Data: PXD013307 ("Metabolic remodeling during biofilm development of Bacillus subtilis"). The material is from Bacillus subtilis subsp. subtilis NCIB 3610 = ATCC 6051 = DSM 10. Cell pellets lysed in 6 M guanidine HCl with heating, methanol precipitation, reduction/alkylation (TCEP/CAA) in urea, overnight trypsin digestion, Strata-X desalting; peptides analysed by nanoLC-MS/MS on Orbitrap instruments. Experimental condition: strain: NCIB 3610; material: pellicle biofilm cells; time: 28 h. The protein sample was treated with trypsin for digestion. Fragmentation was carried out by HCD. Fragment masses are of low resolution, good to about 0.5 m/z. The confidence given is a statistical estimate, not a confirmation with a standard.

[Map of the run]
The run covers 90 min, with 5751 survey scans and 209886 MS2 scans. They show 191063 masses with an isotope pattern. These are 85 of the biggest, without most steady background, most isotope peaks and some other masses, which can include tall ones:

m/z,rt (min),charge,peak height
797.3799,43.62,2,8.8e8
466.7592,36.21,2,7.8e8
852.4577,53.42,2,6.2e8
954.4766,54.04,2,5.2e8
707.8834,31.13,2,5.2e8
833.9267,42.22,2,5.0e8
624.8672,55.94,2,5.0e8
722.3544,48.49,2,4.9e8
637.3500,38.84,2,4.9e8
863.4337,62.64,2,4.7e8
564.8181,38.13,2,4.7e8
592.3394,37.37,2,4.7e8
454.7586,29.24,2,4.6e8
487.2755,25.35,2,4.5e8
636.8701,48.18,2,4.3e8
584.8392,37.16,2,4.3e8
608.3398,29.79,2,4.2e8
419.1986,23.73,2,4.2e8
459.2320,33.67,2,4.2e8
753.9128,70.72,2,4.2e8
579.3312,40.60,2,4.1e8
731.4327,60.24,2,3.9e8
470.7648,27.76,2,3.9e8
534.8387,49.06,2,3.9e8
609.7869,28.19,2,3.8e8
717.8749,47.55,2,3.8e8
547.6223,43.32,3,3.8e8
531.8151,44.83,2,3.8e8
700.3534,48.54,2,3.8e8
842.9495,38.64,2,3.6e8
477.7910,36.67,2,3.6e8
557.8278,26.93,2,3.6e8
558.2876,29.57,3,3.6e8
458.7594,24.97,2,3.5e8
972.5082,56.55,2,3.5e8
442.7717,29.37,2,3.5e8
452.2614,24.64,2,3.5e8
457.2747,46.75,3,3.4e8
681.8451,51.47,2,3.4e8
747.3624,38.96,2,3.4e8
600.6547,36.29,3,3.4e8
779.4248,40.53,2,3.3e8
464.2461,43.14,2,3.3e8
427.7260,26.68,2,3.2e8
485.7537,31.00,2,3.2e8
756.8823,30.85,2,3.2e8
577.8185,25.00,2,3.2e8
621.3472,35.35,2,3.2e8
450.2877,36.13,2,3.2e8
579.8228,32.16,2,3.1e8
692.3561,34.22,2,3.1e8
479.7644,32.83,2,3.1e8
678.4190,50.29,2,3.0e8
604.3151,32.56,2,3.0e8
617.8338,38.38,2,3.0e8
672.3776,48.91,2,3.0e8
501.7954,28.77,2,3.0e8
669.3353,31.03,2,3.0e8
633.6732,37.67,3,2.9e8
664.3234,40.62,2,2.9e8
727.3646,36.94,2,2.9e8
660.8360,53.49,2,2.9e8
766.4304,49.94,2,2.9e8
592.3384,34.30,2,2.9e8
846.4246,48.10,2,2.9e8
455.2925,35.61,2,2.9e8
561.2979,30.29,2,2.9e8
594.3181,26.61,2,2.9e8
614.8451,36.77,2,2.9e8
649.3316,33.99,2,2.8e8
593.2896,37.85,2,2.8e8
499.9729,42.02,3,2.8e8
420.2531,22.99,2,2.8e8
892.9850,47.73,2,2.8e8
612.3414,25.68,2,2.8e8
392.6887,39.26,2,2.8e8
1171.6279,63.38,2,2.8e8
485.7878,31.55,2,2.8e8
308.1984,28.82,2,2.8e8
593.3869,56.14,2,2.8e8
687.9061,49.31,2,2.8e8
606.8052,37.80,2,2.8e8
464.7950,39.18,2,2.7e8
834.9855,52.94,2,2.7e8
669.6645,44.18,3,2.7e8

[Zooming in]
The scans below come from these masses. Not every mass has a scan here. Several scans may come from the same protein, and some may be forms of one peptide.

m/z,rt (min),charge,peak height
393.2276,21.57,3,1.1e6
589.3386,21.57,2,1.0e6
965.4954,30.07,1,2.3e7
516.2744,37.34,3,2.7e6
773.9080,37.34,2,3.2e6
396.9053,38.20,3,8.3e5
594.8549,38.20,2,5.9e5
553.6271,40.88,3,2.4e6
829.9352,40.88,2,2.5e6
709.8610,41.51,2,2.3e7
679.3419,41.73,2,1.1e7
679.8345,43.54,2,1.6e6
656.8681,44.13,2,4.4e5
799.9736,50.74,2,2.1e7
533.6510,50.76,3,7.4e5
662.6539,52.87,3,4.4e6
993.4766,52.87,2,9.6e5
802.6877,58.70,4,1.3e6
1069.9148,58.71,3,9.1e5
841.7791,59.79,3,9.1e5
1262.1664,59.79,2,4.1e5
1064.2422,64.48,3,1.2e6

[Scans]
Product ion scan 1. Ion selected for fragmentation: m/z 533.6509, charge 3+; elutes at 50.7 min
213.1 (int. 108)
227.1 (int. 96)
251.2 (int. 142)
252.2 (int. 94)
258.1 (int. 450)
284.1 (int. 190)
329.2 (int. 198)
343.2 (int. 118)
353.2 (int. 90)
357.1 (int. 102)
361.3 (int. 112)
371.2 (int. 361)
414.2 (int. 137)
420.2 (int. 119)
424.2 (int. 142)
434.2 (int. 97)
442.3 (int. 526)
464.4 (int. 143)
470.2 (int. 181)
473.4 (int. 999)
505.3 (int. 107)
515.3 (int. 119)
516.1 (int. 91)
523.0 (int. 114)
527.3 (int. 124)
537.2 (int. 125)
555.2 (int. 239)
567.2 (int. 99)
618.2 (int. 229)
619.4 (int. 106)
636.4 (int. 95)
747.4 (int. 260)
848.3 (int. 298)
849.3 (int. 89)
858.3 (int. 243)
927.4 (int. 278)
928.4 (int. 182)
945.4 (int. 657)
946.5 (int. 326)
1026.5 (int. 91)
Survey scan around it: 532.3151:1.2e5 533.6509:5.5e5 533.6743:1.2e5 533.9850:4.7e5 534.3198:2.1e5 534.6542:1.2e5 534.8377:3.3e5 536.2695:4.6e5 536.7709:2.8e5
Proposed sequence: ALSGLIVPTEGSITIK
Certainty: secure, 99%
Fragment matches: 329.2 b4 | 361.3 y3 | 414.2 a5 | 424.2 b5-H2O | 442.3 b5 | 473.4 y9++ | 523.0 y10++ | 527.3 a6 | 537.2 b6-H2O | 555.2 b6 | 618.2 y6 | 636.4 b7-H2O or y12++ | 747.4 y7 | 848.3 y8 | 849.3 y8 iso1 | 945.4 y9 | 946.5 y9 iso1

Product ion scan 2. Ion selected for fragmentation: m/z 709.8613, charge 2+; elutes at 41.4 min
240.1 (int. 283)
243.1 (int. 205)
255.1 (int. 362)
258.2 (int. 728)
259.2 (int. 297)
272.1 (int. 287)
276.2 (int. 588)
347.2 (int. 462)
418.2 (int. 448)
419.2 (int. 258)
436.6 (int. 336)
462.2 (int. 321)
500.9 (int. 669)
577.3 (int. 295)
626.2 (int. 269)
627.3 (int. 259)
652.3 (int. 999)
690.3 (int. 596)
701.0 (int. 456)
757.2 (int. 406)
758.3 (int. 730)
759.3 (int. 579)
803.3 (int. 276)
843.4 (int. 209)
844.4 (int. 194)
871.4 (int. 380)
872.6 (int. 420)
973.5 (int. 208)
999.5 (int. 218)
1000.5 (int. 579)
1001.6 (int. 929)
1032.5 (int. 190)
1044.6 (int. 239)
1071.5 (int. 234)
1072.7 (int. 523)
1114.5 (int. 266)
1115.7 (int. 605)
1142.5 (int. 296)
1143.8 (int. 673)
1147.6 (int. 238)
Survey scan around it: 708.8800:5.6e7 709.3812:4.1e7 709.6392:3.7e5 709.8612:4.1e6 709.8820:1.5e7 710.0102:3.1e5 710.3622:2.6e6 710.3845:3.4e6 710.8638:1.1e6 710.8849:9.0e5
Proposed sequence: IASDNDILDSISR
Certainty: secure, 99%
Fragment matches: 272.1 b3 | 462.2 y4 | 577.3 y5 | 690.3 y6 | 701.0 prec-H2O++ | 803.3 y7 | 1032.5 y9 | 1147.6 y10

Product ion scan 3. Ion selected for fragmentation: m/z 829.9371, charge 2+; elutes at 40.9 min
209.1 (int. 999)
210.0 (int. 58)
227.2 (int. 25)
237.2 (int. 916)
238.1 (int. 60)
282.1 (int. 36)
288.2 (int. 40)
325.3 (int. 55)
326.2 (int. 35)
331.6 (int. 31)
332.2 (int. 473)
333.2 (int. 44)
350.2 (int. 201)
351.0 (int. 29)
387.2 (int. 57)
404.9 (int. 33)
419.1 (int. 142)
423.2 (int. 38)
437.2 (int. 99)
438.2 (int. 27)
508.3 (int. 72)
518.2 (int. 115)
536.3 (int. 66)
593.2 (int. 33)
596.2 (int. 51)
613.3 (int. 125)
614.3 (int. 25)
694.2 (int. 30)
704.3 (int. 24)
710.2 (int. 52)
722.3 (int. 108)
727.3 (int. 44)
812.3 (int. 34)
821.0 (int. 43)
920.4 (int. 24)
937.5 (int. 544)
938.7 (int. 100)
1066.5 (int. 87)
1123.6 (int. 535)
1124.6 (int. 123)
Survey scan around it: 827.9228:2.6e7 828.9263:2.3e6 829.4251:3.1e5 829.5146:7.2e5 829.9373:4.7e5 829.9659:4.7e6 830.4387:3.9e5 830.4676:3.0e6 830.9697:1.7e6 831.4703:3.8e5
Proposed sequence: KTTVLDNISYTFEK
Certainty: uncertain, 45%
Fragment matches: 423.2 y3 | 821.0 prec-H2O++

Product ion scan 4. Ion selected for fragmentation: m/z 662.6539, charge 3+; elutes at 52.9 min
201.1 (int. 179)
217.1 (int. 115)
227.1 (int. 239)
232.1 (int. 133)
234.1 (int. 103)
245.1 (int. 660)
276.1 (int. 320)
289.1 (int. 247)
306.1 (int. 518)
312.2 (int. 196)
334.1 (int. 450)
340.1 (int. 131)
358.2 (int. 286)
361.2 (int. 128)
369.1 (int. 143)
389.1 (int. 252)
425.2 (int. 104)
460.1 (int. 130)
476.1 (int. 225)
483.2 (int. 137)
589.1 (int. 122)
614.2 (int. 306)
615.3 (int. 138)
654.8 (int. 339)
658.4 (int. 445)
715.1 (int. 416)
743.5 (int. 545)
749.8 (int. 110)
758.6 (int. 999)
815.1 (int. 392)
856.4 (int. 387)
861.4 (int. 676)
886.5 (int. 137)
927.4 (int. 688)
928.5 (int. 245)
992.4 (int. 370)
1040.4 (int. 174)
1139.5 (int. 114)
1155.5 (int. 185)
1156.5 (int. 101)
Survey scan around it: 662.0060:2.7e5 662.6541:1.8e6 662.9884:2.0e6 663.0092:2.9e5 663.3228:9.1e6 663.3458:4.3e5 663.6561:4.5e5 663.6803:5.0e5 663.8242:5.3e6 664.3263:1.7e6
Proposed sequence: EDIISLC[+57.0215]DIALEMNHGR
Certainty: secure, 99%
Fragment matches: 217.1 a2 | 227.1 b2-H2O | 232.1 y2 | 245.1 b2 | 340.1 b3-H2O | 358.2 b3 | 369.1 y3 | 483.2 y4 | 614.2 y5 | 615.3 y5 iso1 | 658.4 y11++ | 715.1 y12++ | 743.5 b13-H2O++ | 758.6 y13++ | 815.1 y14++ | 856.4 y7 | 927.4 y8 | 928.5 y8 iso1 | 1040.4 y9 | 1155.5 y10 | 1156.5 y10 iso1

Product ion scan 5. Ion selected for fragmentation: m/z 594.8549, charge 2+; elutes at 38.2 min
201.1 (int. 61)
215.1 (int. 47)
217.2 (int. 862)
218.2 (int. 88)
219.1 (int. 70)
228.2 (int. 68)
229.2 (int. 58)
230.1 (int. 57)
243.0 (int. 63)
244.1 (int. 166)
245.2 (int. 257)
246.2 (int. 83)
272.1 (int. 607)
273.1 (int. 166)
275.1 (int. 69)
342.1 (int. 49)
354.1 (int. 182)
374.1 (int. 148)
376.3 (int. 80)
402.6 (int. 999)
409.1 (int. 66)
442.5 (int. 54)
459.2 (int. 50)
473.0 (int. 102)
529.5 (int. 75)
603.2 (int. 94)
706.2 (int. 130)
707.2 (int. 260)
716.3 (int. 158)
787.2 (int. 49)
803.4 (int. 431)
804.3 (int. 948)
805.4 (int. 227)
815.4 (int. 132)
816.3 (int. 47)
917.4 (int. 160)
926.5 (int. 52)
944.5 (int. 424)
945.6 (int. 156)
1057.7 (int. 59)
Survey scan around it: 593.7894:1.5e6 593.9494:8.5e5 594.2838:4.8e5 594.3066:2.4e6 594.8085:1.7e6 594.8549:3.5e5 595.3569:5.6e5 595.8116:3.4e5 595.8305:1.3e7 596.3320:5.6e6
Proposed sequence: MIEVLNLTKK
Certainty: secure, 99%
Fragment matches: 217.2 a2 | 245.2 b2 | 275.1 y2 | 374.1 b3 | 376.3 y3 | 473.0 b4 | 529.5 y9++ | 603.2 y5 | 716.3 y6 | 815.4 y7 | 816.3 y7 iso1 | 926.5 y8-H2O | 944.5 y8 | 945.6 y8 iso1 | 1057.7 y9

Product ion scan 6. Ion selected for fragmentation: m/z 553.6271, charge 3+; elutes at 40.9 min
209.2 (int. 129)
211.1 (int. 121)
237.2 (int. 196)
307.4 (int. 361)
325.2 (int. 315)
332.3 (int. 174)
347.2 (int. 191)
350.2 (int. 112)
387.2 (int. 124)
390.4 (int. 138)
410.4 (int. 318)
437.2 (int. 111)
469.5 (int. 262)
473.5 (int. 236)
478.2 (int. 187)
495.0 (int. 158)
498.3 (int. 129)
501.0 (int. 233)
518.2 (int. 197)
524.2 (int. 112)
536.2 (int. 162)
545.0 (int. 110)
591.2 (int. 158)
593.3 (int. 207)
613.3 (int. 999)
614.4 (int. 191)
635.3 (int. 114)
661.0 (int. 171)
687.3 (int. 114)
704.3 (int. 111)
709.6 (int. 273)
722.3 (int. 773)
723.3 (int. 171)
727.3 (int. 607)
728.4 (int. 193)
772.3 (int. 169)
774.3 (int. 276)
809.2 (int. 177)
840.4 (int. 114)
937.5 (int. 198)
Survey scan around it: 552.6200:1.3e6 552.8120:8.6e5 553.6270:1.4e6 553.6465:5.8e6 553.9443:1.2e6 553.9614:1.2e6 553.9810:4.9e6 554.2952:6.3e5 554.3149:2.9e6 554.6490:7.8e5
Proposed sequence: KTTVLDNISYTFEK
Certainty: probable, 90%
Fragment matches: 387.2 b7++ | 524.2 y4 | 687.3 y5 | 772.3 b7 | 774.3 y6

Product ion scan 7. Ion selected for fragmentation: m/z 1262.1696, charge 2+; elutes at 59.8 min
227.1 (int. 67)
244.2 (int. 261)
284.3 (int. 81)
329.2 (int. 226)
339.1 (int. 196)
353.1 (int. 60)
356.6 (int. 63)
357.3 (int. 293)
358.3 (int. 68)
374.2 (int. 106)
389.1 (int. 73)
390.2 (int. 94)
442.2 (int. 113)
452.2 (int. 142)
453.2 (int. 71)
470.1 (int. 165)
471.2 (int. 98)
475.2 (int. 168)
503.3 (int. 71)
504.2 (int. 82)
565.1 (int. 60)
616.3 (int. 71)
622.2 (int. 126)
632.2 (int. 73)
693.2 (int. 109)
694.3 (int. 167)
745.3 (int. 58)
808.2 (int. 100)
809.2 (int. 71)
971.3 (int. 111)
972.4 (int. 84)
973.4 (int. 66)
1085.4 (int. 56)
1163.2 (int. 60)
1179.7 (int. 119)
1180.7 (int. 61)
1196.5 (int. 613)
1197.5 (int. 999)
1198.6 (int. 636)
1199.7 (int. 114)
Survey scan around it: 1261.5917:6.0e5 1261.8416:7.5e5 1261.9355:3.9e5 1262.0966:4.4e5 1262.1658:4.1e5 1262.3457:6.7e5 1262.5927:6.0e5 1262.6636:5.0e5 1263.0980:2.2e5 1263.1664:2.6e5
Proposed sequence: SVGLIIENM[+15.9949]QLLPQYDAFTNLK
Certainty: secure, 99%
Fragment matches: 227.1 b3-NH3 | 244.2 b3 | 329.2 a4 | 339.1 b4-H2O | 357.3 b4 | 358.3 b4 iso1 | 374.2 y3 | 442.2 a5 | 452.2 b5-H2O | 470.1 b5 | 475.2 y4 | 565.1 b6-H2O | 622.2 y5 | 693.2 y6 | 694.3 b7-H2O | 808.2 y7 | 971.3 y8 | 972.4 y8 iso1 | 1196.5 y10 | 1197.5 b11-NH3 | 1198.6 b11-NH3 iso1

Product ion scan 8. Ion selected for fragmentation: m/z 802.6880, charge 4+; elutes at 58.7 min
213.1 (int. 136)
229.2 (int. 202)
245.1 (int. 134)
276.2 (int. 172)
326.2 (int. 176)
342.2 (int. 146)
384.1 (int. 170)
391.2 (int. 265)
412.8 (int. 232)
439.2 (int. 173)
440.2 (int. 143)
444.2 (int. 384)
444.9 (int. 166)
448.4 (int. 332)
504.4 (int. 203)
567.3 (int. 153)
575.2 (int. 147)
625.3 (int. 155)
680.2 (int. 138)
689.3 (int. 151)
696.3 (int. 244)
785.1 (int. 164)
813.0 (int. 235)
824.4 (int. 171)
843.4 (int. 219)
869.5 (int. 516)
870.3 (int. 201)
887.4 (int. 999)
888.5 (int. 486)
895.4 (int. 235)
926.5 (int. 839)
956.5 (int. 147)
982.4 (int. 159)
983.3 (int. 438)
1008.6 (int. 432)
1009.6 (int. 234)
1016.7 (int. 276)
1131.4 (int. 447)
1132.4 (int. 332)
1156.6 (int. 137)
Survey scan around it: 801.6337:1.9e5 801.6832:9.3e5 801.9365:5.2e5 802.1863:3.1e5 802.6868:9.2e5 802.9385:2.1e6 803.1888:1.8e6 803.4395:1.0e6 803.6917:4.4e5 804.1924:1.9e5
Proposed sequence: QRLNIAQAIFEKPDILLLDEPTNAIDEK
Certainty: secure, 99%
Fragment matches: 276.2 y2 | 391.2 y3 | 412.8 b7++ | 444.2 y8++ | 448.4 b8++ | 504.4 y4 | 575.2 y5 | 625.3 b5 | 689.3 y6 | 696.3 b6 | 813.0 b14++ | 824.4 b7 | 869.5 b15++ | 887.4 y8 | 888.5 y8 iso1 | 895.4 b8 | 982.4 b17++ | 1008.6 b9 | 1009.6 b9 iso1 | 1016.7 y9 | 1131.4 y10 | 1132.4 y10 iso1

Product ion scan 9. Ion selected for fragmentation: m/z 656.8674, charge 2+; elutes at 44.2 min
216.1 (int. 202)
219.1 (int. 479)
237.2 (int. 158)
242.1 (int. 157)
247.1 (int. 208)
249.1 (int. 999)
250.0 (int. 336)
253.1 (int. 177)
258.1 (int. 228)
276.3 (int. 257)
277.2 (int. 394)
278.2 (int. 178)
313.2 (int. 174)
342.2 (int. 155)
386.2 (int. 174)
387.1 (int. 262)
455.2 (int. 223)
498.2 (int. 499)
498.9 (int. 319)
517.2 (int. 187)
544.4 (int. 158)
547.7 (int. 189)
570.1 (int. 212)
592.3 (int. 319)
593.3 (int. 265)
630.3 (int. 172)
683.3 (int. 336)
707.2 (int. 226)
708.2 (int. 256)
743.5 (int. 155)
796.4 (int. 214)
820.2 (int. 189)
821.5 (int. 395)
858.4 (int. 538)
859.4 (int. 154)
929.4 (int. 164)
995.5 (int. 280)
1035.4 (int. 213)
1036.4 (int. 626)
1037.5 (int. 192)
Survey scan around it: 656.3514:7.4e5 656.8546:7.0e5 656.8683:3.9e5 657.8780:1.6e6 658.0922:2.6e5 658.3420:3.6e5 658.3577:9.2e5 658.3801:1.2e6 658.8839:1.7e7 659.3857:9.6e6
Proposed sequence: AFVHDILLQEK
Certainty: secure, 99%
Fragment matches: 219.1 b2 | 258.1 y2-H2O | 276.3 y2 | 342.2 b6++ | 386.2 y3-H2O | 387.1 y3-NH3 | 455.2 b4 | 498.2 y8++ | 517.2 y4 | 547.7 y9++ | 570.1 b5 | 630.3 y5 | 683.3 b6 | 743.5 y6 | 796.4 b7 | 858.4 y7 | 859.4 y7 iso1 | 995.5 y8

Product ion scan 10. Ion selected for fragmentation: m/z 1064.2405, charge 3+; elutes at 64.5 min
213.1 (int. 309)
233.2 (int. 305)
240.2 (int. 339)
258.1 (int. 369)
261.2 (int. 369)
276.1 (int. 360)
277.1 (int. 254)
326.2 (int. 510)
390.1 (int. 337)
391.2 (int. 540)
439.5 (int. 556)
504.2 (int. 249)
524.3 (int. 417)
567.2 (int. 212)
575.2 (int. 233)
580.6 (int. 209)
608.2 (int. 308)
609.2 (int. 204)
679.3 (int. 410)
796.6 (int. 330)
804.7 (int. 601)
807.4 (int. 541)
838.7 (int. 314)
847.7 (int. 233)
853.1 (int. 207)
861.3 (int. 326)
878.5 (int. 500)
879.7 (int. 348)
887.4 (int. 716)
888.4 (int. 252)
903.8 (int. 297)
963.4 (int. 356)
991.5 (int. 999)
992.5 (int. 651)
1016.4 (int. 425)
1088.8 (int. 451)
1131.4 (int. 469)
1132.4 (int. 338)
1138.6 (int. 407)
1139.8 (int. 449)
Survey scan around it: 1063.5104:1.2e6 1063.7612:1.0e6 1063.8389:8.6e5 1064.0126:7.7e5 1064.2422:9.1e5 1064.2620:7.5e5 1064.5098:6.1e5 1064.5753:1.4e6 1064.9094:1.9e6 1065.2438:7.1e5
Against scan 8, the neutral mass is about 17.02 Da lighter. Shared peaks include that scan's y2, y3, y4, y5, y8, y9 and y10. Shifted by that mass: scan 8's b5 to 608.2, b6 to 679.3, b7 to 807.4, b8 to 878.5, b9 to 991.5.
Proposed sequence: [-17.0265]-QRLNIAQAIFEKPDILLLDEPTNAIDEK
Certainty: secure, 99%
Fragment matches: 276.1 y2 | 391.2 y3 | 504.2 y4 | 575.2 y5 | 608.2 b5 | 679.3 b6 | 804.7 b14++ | 807.4 b7 | 861.3 b15++ | 878.5 b8 | 887.4 y8 | 888.4 y8 iso1 | 991.5 b9 | 992.5 b9 iso1 | 1016.4 y9 | 1131.4 y10 | 1132.4 y10 iso1 | 1138.6 b10

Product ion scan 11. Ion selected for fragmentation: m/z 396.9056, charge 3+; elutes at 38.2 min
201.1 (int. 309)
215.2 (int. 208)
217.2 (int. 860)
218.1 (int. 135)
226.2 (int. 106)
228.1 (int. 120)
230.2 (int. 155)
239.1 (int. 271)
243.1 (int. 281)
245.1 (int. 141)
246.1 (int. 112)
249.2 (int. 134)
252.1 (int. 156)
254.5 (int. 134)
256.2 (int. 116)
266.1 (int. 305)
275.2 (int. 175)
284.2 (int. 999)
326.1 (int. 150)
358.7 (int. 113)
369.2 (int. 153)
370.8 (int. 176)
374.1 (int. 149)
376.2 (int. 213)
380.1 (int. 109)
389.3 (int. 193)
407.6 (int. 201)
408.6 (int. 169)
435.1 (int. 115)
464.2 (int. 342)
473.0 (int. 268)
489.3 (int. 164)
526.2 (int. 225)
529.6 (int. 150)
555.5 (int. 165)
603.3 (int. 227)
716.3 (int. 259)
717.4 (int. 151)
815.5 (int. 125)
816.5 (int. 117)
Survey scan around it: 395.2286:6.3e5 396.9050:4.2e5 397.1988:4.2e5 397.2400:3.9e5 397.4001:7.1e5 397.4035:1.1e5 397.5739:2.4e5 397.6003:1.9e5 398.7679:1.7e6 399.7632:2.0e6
Same neutral mass as scan 5, at another charge and at about the same time. The peaks in common include scan 5's b2, b3, y2, y3, y5, y6, y7 and y9++.
Proposed sequence: MIEVLNLTKK
Certainty: secure, 99%
Fragment matches: 217.2 a2 | 245.1 b2 | 275.2 y2 | 358.7 y6++ | 374.1 b3 | 376.2 y3 | 473.0 y8++ | 489.3 y4 | 529.6 y9++ | 603.3 y5 | 716.3 y6 | 717.4 y6 iso1 | 815.5 y7

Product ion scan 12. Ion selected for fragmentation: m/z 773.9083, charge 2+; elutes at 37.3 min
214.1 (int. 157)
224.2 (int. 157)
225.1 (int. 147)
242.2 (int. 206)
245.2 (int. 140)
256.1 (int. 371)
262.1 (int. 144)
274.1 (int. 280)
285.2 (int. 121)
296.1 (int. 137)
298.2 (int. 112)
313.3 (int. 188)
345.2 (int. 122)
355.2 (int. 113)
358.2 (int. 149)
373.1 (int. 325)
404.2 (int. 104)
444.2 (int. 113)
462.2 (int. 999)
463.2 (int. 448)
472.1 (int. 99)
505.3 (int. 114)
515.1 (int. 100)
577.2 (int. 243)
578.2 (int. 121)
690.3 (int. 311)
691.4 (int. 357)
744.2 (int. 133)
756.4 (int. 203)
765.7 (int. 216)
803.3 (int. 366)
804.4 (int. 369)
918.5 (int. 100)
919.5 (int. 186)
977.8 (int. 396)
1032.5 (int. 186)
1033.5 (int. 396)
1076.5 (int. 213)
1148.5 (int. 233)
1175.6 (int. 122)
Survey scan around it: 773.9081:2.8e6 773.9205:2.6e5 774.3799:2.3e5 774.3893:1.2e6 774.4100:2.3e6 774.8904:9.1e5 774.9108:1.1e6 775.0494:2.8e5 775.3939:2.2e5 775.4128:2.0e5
Relative to scan 2, this peptide measures about 128.09 Da heavier. Shared peaks include scan 2's y4, y5, y6, y7 and y9.
Proposed sequence: KIASDNDILDSISR
Certainty: secure, 99%
Fragment matches: 214.1 a2 | 224.2 b2-H2O | 242.2 b2 | 262.1 y2 | 285.2 a3 | 296.1 b3-NH3 | 313.3 b3 | 358.2 y3-NH3 | 373.1 b7++ | 444.2 y4-H2O | 462.2 y4 | 515.1 b5 | 577.2 y5 | 578.2 y5 iso1 | 690.3 y6 | 744.2 b7 | 803.3 y7 | 918.5 y8 | 1032.5 y9

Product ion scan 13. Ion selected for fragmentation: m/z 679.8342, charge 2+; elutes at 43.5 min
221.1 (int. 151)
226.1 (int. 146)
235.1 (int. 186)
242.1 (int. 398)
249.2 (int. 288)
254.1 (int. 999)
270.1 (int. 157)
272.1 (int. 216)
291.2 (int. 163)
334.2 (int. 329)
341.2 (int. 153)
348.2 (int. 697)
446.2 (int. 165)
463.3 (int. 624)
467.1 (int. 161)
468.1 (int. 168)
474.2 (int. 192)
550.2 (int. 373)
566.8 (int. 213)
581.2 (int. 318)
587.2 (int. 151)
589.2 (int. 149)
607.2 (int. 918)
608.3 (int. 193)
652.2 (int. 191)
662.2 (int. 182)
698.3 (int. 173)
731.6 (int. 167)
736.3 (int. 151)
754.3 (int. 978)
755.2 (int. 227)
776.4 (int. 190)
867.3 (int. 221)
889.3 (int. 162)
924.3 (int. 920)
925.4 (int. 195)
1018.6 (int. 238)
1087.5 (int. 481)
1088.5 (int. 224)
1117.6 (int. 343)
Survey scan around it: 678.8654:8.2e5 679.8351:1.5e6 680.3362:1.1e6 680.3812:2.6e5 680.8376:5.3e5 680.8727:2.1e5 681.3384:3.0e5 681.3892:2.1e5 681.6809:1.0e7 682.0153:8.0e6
Proposed sequence: GTIYGLFGSN[+0.9840]GSGK
Certainty: secure, 98%
Fragment matches: 254.1 b3-H2O | 272.1 b3 | 291.2 y3 | 348.2 y4 | 446.2 y5-NH3 | 463.3 y5 | 474.2 b5-H2O | 550.2 y6 | 587.2 b6-H2O | 589.2 y7-H2O | 607.2 y7 | 608.3 y7 iso1 | 736.3 y8-H2O | 754.3 y8 | 755.2 y8 iso1 | 867.3 y9 | 924.3 y10 | 925.4 y10 iso1 | 1087.5 y11 | 1088.5 y11 iso1

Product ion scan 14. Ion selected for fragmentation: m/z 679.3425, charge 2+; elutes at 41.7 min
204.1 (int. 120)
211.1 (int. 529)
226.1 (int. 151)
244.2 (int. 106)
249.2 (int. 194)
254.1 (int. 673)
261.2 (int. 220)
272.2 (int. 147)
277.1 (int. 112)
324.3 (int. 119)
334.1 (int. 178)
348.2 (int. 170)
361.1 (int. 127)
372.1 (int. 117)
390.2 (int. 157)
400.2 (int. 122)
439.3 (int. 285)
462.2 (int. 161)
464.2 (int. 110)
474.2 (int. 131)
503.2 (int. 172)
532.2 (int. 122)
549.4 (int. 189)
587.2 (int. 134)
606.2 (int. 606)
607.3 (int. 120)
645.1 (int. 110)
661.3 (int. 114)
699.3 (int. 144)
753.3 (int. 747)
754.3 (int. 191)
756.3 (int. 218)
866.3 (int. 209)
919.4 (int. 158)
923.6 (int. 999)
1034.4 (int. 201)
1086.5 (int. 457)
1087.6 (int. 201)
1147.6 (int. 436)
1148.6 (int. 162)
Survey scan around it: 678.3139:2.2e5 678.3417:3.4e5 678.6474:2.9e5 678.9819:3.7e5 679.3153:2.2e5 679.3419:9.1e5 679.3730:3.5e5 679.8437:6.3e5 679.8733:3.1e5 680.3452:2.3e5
Proposed sequence: GTIYGLFGSNGSGK
Certainty: secure, 99%
Fragment matches: 204.1 y2 | 244.2 a3 | 254.1 b3-H2O | 272.2 b3 | 348.2 y4 | 462.2 y5 | 464.2 a5 | 474.2 b5-H2O | 532.2 y6-NH3 | 549.4 y6 | 587.2 b6-H2O | 606.2 y7 | 607.3 y7 iso1 | 753.3 y8 | 754.3 y8 iso1 | 866.3 y9 | 923.6 y10 | 1086.5 y11 | 1087.6 y11 iso1

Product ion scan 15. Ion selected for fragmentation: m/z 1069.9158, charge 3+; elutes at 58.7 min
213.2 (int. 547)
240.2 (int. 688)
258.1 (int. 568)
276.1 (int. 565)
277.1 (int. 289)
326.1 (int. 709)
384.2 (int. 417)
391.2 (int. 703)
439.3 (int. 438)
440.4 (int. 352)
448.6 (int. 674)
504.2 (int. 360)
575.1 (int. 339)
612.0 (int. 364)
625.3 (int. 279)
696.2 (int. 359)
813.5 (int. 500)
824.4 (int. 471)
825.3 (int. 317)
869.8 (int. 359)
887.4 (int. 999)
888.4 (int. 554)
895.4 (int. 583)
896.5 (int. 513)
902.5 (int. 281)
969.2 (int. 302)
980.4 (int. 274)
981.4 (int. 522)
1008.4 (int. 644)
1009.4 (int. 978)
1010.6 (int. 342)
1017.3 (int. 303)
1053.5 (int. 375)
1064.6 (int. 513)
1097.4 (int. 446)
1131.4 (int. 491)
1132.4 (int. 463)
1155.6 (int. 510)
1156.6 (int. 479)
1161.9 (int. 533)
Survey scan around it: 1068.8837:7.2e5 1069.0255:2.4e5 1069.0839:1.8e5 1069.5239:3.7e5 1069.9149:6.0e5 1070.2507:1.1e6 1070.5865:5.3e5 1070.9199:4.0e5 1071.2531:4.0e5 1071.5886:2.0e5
The same neutral mass as scan 8, at another charge and at about the same time. Shared peaks include that scan's b8, b15++, y2, y3, y4, y5, y8 and y10.
Proposed sequence: QRLNIAQAIFEKPDILLLDEPTNAIDEK
Certainty: probable, 90%
Fragment matches: 276.1 y2 | 391.2 y3 | 504.2 y4 | 575.1 y5 | 625.3 b5 | 824.4 b7 | 825.3 b7 iso1 | 869.8 b15++ | 887.4 y8 | 888.4 y8 iso1 | 895.4 b8 | 902.5 b24+++ | 980.4 a9 | 1131.4 y10 | 1155.6 b10

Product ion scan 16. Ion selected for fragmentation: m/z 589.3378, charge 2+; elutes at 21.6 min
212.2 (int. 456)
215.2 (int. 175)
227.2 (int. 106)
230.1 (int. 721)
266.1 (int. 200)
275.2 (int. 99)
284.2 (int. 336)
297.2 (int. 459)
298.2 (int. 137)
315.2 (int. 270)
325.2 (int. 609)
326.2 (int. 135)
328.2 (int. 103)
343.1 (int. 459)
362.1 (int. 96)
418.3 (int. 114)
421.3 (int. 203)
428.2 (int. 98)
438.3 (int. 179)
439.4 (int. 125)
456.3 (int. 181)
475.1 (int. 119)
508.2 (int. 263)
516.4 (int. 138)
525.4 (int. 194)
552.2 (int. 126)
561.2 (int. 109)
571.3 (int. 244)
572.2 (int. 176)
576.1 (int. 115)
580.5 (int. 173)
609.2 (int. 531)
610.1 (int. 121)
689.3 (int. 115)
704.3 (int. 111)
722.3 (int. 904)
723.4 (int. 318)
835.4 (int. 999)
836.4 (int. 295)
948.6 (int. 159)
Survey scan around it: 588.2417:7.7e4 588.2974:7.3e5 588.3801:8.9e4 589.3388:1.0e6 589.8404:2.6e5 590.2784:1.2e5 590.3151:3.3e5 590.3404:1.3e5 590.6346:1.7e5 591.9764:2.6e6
Proposed sequence: GATIIITSHHK
Certainty: secure, 99%
Fragment matches: 212.2 b3-H2O | 230.1 b3 | 266.1 y2-H2O | 284.2 y2 | 315.2 a4 | 325.2 b4-H2O | 343.1 b4 | 418.3 y7++ | 421.3 y3 | 438.3 b5-H2O | 456.3 b5 | 508.2 y4 | 516.4 b10++ or y9-H2O++ | 525.4 y9++ | 580.5 prec-H2O++ | 609.2 y5 | 610.1 y5 iso1 | 704.3 y6-H2O | 722.3 y6 | 723.4 y6 iso1 | 835.4 y7 | 836.4 y7 iso1 | 948.6 y8

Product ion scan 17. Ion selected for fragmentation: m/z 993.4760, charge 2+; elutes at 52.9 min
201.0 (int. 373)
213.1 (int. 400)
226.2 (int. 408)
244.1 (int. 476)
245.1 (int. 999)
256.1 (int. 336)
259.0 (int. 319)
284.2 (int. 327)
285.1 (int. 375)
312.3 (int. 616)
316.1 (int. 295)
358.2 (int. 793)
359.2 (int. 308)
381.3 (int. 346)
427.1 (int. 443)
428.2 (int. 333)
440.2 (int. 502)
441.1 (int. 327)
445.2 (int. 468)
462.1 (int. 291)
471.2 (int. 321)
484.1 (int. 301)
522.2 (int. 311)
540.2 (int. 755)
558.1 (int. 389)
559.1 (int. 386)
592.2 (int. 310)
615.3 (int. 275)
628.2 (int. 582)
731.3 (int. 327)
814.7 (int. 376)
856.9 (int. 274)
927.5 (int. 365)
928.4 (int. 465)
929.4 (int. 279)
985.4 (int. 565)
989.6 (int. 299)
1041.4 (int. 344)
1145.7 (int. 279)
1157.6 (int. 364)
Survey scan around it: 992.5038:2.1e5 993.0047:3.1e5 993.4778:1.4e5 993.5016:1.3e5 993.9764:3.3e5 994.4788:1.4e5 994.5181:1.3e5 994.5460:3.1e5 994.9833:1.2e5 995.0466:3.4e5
Same neutral mass as scan 4, in a different charge state and at about the same time. Recurring here: that scan's b2, b3 and y8.
Proposed sequence: EDIISLC[+57.0215]DIALEMNHGR
Certainty: probable, 90%
Fragment matches: 245.1 b2 | 358.2 b3 | 471.2 b4 | 558.1 b5 | 927.5 y8

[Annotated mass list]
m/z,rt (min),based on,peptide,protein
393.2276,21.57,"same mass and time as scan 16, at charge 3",GATIIITSHHK,yybJ
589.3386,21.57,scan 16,GATIIITSHHK,yybJ
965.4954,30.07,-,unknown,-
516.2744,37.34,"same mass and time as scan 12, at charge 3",KIASDNDILDSISR,yybJ
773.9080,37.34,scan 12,KIASDNDILDSISR,yybJ
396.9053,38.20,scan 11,MIEVLNLTKK,yybJ
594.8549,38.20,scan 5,MIEVLNLTKK,yybJ
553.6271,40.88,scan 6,KTTVLDNISYTFEK,yybJ
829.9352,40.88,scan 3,KTTVLDNISYTFEK (only a guess),"yybJ, if the peptide is right"
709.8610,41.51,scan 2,IASDNDILDSISR,yybJ
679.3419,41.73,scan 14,GTIYGLFGSNGSGK,yybJ
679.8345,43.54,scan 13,GTIYGLFGSN[+0.9840]GSGK,yybJ
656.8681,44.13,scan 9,AFVHDILLQEK,yybJ
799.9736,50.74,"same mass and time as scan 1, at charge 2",ALSGLIVPTEGSITIK,yybJ
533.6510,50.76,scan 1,ALSGLIVPTEGSITIK,yybJ
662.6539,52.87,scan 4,EDIISLC[+57.0215]DIALEMNHGR,yybJ
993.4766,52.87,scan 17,EDIISLC[+57.0215]DIALEMNHGR,yybJ
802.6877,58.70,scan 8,QRLNIAQAIFEKPDILLLDEPTNAIDEK,yybJ
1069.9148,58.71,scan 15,QRLNIAQAIFEKPDILLLDEPTNAIDEK,yybJ
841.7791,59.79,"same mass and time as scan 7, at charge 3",SVGLIIENM[+15.9949]QLLPQYDAFTNLK,yybJ
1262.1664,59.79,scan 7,SVGLIIENM[+15.9949]QLLPQYDAFTNLK,yybJ
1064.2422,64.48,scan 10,[-17.0265]-QRLNIAQAIFEKPDILLLDEPTNAIDEK,yybJ

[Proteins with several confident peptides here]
- Scans 1, 2, 4, 5, 6, 7, 8, 9, 10, 11, 12, 13, 14, 15, 16 and 17: 11 peptides of Uncharacterized ABC transporter ATP-binding protein YybJ (yybJ, P37494). These scans cover residues 1-10, 13-40, 46-61, 74-95, 102-115, 135-162, 165-175 and 178-205 of its 218 residues. Scan 3 may belong here too.